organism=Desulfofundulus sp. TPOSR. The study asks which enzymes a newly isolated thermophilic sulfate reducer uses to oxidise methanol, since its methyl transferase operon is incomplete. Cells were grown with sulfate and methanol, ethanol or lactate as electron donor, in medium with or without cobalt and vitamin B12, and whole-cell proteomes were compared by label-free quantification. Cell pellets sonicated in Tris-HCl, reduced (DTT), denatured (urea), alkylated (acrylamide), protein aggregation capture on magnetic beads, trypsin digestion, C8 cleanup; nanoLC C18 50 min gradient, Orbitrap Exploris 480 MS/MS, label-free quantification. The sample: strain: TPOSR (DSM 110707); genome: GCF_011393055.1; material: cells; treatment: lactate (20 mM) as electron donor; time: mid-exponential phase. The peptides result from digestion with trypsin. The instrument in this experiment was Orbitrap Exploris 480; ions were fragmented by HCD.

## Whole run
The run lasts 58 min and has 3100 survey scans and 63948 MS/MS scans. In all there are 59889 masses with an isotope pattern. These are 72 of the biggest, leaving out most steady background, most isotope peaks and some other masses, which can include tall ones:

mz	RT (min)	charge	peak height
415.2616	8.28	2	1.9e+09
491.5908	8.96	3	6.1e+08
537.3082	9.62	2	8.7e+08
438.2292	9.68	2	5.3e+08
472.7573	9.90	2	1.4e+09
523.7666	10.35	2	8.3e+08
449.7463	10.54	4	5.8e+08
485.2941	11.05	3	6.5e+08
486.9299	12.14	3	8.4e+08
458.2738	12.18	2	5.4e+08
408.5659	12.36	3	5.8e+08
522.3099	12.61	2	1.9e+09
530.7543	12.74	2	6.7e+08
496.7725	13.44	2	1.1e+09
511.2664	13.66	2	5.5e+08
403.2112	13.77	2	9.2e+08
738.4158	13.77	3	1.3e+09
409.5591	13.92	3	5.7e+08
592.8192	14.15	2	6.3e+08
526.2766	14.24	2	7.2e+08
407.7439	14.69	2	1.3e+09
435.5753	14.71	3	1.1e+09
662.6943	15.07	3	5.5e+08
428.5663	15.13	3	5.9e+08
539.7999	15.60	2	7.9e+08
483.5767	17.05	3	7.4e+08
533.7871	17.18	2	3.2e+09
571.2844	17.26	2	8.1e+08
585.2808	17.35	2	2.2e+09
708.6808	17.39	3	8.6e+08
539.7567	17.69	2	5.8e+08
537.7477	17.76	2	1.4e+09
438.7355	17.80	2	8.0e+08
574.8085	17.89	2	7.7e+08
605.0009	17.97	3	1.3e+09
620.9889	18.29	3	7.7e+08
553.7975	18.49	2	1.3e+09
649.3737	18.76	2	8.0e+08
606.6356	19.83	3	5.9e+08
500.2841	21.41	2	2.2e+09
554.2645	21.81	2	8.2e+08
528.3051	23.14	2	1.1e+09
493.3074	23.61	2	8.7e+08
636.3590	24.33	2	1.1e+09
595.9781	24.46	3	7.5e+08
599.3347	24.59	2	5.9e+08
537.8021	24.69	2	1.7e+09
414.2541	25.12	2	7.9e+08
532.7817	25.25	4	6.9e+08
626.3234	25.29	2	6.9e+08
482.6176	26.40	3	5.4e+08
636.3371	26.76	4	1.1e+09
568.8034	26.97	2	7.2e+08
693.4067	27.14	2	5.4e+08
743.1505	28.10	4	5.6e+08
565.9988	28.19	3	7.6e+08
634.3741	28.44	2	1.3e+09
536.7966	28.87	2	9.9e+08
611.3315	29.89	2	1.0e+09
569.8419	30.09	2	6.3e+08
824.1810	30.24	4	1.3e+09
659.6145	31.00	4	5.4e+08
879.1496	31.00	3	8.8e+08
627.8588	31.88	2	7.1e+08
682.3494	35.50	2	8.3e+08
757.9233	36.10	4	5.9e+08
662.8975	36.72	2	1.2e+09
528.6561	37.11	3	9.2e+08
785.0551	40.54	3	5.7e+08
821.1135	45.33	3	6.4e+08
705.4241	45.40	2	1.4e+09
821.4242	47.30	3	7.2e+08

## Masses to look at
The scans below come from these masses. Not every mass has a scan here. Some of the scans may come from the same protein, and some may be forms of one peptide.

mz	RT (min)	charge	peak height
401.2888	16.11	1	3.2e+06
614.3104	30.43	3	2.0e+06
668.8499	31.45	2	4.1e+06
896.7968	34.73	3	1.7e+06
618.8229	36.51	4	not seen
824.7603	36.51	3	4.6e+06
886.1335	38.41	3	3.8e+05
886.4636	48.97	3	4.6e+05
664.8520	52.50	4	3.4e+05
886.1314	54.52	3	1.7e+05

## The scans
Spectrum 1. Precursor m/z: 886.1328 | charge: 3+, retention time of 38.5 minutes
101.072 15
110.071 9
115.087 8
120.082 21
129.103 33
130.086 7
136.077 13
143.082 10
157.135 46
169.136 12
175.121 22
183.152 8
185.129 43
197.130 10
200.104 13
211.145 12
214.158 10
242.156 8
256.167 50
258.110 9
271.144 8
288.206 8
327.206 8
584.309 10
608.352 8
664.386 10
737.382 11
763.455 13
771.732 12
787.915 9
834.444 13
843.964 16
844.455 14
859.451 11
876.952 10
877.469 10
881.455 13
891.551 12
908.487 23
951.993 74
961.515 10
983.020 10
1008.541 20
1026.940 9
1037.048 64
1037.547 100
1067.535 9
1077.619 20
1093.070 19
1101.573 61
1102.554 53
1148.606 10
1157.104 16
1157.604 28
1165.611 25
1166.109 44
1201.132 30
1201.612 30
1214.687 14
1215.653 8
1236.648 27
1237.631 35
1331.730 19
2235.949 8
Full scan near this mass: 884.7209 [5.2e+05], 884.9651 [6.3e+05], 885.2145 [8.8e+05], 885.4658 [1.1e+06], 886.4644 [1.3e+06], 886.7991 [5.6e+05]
Rank 1: ALAAQEGISELTEEHWKVVNYLR
Assignment confidence: 99%
From: tRNA 2-thiouridine synthesizing protein E (SAMN02745219_00880, A0A1M6DA88, Desulfofundulus thermosubterraneus)
Explained peaks: b19-H2O^2 at 1037.55, y15^2 at 951.99, y17^2 at 1037.05, y18^2 at 1101.57, b3 at 256.17, a2 at 157.14, y19^2 13C at 1166.11, b2 at 185.13, y20^2 at 1201.13, y19-NH3^2 13C at 1157.60, y21^2 at 1236.65, y19^2 at 1165.61, y14^2 at 908.49, y1 at 175.12, y16^2 at 1008.54, y8 at 1077.62, y18-NH3^2 at 1093.07, y13^2 at 843.96, y19-NH3^2 at 1157.10, Q immonium at 101.07, y9 at 1214.69, internal AQ at 200.10, Y immonium at 136.08, y6 at 763.46, y7 at 891.55, b8-NH3 at 737.38, internal AA at 143.08, y5 at 664.39, b6 at 584.31, internal QE at 258.11, H immonium at 110.07, b4 at 327.21, internal AAQ at 271.14, internal AA-CO at 115.09, y2 at 288.21

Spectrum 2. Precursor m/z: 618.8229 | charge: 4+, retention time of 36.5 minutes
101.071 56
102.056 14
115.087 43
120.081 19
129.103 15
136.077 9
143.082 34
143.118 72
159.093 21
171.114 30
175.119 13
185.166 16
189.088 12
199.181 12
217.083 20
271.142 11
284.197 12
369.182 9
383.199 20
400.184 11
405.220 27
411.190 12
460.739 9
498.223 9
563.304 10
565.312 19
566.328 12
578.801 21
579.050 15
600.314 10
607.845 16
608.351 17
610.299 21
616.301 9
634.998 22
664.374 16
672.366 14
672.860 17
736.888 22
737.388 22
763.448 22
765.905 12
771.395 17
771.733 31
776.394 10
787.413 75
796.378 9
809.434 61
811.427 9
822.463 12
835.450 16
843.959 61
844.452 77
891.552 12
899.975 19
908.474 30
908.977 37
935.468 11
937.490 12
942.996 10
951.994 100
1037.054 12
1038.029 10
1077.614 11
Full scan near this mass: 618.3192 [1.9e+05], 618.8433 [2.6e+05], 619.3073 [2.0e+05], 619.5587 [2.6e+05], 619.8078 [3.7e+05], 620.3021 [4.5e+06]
Compared with scan 1, this peptide measures about 184.11 Da lighter. Shared peaks include scan 1's y5, y6, y7, y8, y13^2, y14^2, y15^2 and y17^2.
Rank 1: AAQEGISELTEEHWKVVNYLR
Assignment confidence: 99%
From: tRNA 2-thiouridine synthesizing protein E (SAMN02745219_00880, A0A1M6DA88, Desulfofundulus thermosubterraneus)
Explained peaks: y15^2 at 951.99, y12^2 at 787.41, internal GI-CO at 143.12, y13^2 at 843.96, Q immonium at 101.07, a2 at 115.09, y14^2 13C at 908.98, b2 at 143.08, internal GI at 171.11, y14^2 at 908.47, y11^2 13C at 737.39, y6 at 763.45, y15^3 at 635.00, y11^2 at 736.89, W immonium at 159.09, internal SE at 217.08, y4 at 565.31, y9^2 13C at 608.35, y13-NH3^2 at 835.45, y5 at 664.37, y9^2 at 607.85, E immonium at 102.06, y10^2 at 672.37, y1 at 175.12, y7 at 891.55, y17^2 at 1037.05, internal SE-CO at 189.09, b3 at 271.14, b4 at 400.18, y8 at 1077.61, y15-H2O^2 at 943.00, Y immonium at 136.08

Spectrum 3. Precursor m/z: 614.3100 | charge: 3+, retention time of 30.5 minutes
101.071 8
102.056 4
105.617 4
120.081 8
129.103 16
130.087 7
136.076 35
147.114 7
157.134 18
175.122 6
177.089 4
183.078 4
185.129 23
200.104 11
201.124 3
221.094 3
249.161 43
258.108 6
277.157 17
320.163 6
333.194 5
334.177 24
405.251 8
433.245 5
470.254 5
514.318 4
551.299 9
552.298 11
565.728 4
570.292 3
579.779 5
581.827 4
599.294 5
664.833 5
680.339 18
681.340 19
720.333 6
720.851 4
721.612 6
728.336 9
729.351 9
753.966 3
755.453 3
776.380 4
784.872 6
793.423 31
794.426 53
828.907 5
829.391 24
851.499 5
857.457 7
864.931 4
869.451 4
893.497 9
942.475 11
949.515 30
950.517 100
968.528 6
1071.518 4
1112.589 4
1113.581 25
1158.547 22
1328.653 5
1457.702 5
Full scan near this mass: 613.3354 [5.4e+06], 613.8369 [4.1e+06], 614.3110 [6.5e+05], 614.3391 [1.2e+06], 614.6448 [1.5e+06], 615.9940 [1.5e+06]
Rank 1: LAAQEGISELTEEHWK
Assignment confidence: 99%
From: tRNA 2-thiouridine synthesizing protein E (SAMN02745219_00880, A0A1M6DA88, Desulfofundulus thermosubterraneus)
Explained peaks: b11 at 1113.58, y6 at 829.39, b2 at 185.13, y9 at 1158.55, a2 at 157.13, y1-H2O at 129.10, y7 at 942.48, y12^2 at 729.35, y5 at 728.34, Q immonium at 101.07, y1 at 147.11, y1-NH3 at 130.09, y13-NH3^2 at 784.87, y2 at 333.19, y3 at 470.25, y11 at 1328.65, y9^2 at 579.78, y14^2 at 828.91, y4 at 599.29, y12 at 1457.70, y11^2 at 664.83, y8 at 1071.52, E immonium at 102.06, b6 at 570.29

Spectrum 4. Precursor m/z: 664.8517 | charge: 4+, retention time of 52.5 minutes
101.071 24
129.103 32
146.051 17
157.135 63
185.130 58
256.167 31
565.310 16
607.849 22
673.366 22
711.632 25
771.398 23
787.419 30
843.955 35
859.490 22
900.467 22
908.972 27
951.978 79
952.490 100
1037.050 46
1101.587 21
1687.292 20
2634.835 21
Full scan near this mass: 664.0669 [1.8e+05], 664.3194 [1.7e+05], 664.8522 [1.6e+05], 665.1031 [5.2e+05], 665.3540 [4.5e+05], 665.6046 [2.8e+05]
Same neutral mass as scan 1, in a different charge state, but 14 min later. Recurring here: scan 1's b2, b3, y13^2, y17^2 and y18^2.
Rank 1: ALAAQEGISELTEEHWKVVNYLR
Assignment confidence: 90%
From: tRNA 2-thiouridine synthesizing protein E (SAMN02745219_00880, A0A1M6DA88, Desulfofundulus thermosubterraneus)
Explained peaks: b10-H2O at 952.49, a2 at 157.14, b2 at 185.13, y17^2 at 1037.05, y13^2 at 843.96, b3 at 256.17, y12^2 at 787.42, Q immonium at 101.07, y9^2 at 607.85, y18^2 at 1101.59, y4 at 565.31

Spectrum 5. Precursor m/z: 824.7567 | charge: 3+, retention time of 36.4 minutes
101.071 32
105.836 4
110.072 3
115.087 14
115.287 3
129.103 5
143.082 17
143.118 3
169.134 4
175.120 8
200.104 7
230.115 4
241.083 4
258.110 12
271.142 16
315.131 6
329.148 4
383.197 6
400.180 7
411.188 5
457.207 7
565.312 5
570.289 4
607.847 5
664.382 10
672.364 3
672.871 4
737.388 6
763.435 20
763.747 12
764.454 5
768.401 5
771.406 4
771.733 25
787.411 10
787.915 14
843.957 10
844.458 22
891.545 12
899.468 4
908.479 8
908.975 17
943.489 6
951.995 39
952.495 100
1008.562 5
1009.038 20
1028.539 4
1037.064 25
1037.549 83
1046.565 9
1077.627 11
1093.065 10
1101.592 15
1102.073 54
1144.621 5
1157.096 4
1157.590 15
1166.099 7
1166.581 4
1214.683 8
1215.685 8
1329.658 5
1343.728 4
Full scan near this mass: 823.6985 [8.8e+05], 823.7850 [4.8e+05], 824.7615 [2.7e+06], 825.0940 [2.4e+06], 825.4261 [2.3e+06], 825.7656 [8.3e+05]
The same neutral mass as scan 2, in a different charge state and at about the same time. The peaks in common include scan 2's y7, y8, y9^2, y10^2, y12^2, y13^2, y14^2 and y15^2.
Rank 1: AAQEGISELTEEHWKVVNYLR
Assignment confidence: 99%
From: tRNA 2-thiouridine synthesizing protein E (SAMN02745219_00880, A0A1M6DA88, Desulfofundulus thermosubterraneus)
Explained peaks: y15^2 at 952.00, Q immonium at 101.07, y14^2 13C at 908.98, b2 at 143.08, b3 at 271.14, a2 at 115.09, y12^2 13C at 787.92, y7 at 891.55, y8 at 1077.63, y13^2 at 843.96, y18-NH3^2 at 1093.07, y5 at 664.38, y12^2 at 787.41, y14^2 at 908.48, y9 13C at 1215.69, y1 at 175.12, y9 at 1214.68, b5 at 457.21, b4 at 400.18, y15-NH3^2 at 943.49, internal QEG at 315.13, y4 at 565.31, y9^2 at 607.85, internal AQE at 329.15, y10 at 1343.73, y19-NH3^2 at 1157.10, y10^2 13C at 672.87, y17-NH3^2 at 1028.54, y14-H2O^2 at 899.47, b6 at 570.29, y10^2 at 672.36, H immonium at 110.07

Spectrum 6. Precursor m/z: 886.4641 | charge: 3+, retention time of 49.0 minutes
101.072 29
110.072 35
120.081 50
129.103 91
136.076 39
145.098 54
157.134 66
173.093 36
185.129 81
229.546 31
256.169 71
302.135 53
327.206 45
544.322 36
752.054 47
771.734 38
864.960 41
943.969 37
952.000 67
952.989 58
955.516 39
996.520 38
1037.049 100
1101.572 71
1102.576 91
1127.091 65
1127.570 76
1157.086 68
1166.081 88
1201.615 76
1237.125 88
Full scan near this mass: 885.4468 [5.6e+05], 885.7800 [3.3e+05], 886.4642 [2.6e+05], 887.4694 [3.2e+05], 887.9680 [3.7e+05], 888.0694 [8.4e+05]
Against scan 4, this peptide measures about 0.99 Da heavier. Shared peaks include that scan's b2, b3, y17^2 and y18^2.
Rank 1: ALAAQ[Deamidated]EGISELTEEHWKVVNYLR
Assignment confidence: 85%
Other possibilities: something else (prob. 15%)
From: tRNA 2-thiouridine synthesizing protein E (SAMN02745219_00880, A0A1M6DA88, Desulfofundulus thermosubterraneus)
Explained peaks: y17^2 at 1037.05, y19^2 at 1166.08, y21^2 at 1237.13, b2 at 185.13, y20^2 at 1201.62, b3 at 256.17, y18^2 at 1101.57, y19-H2O^2 at 1157.09, y15^2 at 952.00, a2 at 157.13, b4 at 327.21, Y immonium at 136.08, H immonium at 110.07

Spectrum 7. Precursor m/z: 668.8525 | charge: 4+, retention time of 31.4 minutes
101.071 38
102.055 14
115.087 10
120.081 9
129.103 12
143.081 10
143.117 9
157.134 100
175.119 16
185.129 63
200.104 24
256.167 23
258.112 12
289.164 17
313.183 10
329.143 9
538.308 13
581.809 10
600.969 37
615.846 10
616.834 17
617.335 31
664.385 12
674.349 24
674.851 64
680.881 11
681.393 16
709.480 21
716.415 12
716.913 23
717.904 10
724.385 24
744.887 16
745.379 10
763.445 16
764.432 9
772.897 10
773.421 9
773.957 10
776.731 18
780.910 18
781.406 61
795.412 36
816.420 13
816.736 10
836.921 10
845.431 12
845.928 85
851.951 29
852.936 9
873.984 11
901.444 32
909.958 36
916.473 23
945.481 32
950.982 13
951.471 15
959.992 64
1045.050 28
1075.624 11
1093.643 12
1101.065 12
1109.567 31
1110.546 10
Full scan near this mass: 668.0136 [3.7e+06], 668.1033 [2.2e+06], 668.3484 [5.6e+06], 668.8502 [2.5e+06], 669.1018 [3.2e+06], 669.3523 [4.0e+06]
Relative to scan 4, this peptide measures about 16.00 Da heavier. The peaks in common include that scan's b2 and b3. Moved by the same mass, divided by the ion's charge: scan 4's y9^2 to 615.85, y12^2 to 795.41, y13^2 to 851.95, y17^2 to 1045.05, y18^2 to 1109.57.
Rank 1: ALAAQEGISELTEEHW[Oxidation]KVVNYLR
Assignment confidence: 65%
Other possibilities: ALAAQEGISELTEEH[Oxidation]WKVVNYLR (prob. 10%); something else (prob. 25%)
Positional isomers that this scan does not fully resolve.
From: tRNA 2-thiouridine synthesizing protein E (SAMN02745219_00880, A0A1M6DA88, Desulfofundulus thermosubterraneus), if the peptide is right
Explained peaks (top candidate): a2 at 157.13, y15^2 at 959.99, b2 at 185.13, Q immonium at 101.07, y12^2 at 795.41, y18^2 at 1109.57, y13^2 at 851.95, y17^2 at 1045.05, b3 at 256.17, y14^2 at 916.47, y6 at 763.45, y1 at 175.12, y11^2 at 744.89, y15-NH3^2 at 951.47, E immonium at 102.06, y15-H2O^2 at 950.98, y5 at 664.39, y18-NH3^2 at 1101.07, y9^2 at 615.85

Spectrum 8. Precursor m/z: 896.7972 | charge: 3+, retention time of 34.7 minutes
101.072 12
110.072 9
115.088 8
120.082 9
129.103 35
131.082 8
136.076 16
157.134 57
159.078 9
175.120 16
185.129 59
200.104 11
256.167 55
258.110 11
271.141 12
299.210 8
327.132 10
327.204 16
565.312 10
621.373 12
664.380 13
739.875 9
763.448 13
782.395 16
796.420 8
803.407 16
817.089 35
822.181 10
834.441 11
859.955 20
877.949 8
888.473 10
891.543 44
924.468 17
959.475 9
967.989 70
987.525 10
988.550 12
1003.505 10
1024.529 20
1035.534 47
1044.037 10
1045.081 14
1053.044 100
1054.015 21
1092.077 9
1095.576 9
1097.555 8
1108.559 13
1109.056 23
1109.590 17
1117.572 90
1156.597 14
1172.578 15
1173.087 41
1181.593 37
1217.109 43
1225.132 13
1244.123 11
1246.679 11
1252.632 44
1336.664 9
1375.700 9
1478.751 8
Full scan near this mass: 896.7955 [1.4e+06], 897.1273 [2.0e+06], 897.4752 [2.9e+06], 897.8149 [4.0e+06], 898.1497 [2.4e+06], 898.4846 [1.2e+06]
Relative to scan 4, this peptide measures about 31.99 Da heavier. Shared peaks include that scan's b2, b3 and y4. Shifted by that mass, divided by the ion's charge: that scan's y12^2 to 803.41, y13^2 to 859.96, y17^2 to 1053.04, y18^2 to 1117.57.
Rank 1: ALAAQEGISELTEEHW[Dioxidation]KVVNYLR
Assignment confidence: 85%
Other possibilities: something else (prob. 15%)
From: tRNA 2-thiouridine synthesizing protein E (SAMN02745219_00880, A0A1M6DA88, Desulfofundulus thermosubterraneus)
Explained peaks: y17^2 at 1053.04, y18^2 at 1117.57, y15^2 at 967.99, b2 at 185.13, a2 at 157.13, b3 at 256.17, y21^2 at 1252.63, y7 at 891.54, y20^2 at 1217.11, y19-NH3^2 at 1173.09, y19^2 at 1181.59, y18-NH3^2 at 1109.06, b19-NH3^2 at 1054.02, y16^2 at 1024.53, y13^2 at 859.96, y14^2 at 924.47, y12^2 at 803.41, b4 at 327.20, Y immonium at 136.08, y1 at 175.12, y19-H2O^2 at 1172.58, y18-H2O^2 at 1108.56, y5 at 664.38, y6 at 763.45, internal AAQ at 271.14, Q immonium at 101.07, internal AQ at 200.10, y9 at 1246.68, y21-NH3^2 at 1244.12, internal QE at 258.11, y17-H2O^2 at 1044.04, y4 at 565.31, y15-NH3^2 at 959.48, H immonium at 110.07, a4 at 299.21

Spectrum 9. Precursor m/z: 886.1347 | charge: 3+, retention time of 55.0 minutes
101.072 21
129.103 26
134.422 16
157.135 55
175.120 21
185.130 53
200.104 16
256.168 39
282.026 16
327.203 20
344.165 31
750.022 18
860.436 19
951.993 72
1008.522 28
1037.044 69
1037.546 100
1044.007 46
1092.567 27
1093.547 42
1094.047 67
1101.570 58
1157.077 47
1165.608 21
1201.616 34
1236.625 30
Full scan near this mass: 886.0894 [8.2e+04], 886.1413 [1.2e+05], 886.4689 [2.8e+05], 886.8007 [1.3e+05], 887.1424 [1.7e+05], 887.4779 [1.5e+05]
The same neutral mass as scan 4, at another charge, but 3 min later. Recurring here: that scan's b2, b3, y17^2 and y18^2.
Rank 1: ALAAQEGISELTEEHWKVVNYLR
Assignment confidence: 90%
From: tRNA 2-thiouridine synthesizing protein E (SAMN02745219_00880, A0A1M6DA88, Desulfofundulus thermosubterraneus)
Explained peaks: b19-H2O^2 at 1037.55, y15^2 at 951.99, y17^2 at 1037.04, y18^2 at 1101.57, a2 at 157.14, b2 at 185.13, y19-NH3^2 at 1157.08, b3 at 256.17, y21^2 at 1236.63, y16^2 at 1008.52, y18-H2O^2 at 1092.57, y19^2 at 1165.61, Q immonium at 101.07, y1 at 175.12, b4 at 327.20, internal AQ at 200.10

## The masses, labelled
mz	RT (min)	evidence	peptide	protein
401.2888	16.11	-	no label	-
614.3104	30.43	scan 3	LAAQEGISELTEEHWK	tRNA 2-thiouridine synthesizing protein E (A0A1M6DA88)
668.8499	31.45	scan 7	ALAAQEGISELTEEHW[Oxidation]KVVNYLR (uncertain)	tRNA 2-thiouridine synthesizing protein E (A0A1M6DA88), if the peptide is right
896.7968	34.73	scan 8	ALAAQEGISELTEEHW[Dioxidation]KVVNYLR	tRNA 2-thiouridine synthesizing protein E (A0A1M6DA88)
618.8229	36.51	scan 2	AAQEGISELTEEHWKVVNYLR	tRNA 2-thiouridine synthesizing protein E (A0A1M6DA88)
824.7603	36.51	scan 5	AAQEGISELTEEHWKVVNYLR	tRNA 2-thiouridine synthesizing protein E (A0A1M6DA88)
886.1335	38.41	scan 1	ALAAQEGISELTEEHWKVVNYLR	tRNA 2-thiouridine synthesizing protein E (A0A1M6DA88)
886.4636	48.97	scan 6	ALAAQ[Deamidated]EGISELTEEHWKVVNYLR	tRNA 2-thiouridine synthesizing protein E (A0A1M6DA88)
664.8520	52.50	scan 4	ALAAQEGISELTEEHWKVVNYLR	tRNA 2-thiouridine synthesizing protein E (A0A1M6DA88)
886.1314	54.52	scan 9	ALAAQEGISELTEEHWKVVNYLR	tRNA 2-thiouridine synthesizing protein E (A0A1M6DA88)

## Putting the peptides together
- Scans 1, 2, 3, 4, 5, 6, 8 and 9: 3 peptides of tRNA 2-thiouridine synthesizing protein E (SAMN02745219_00880, A0A1M6DA88, Desulfofundulus thermosubterraneus). These scans cover residues 32-54 of its 105 residues. Scan 7 may belong here too.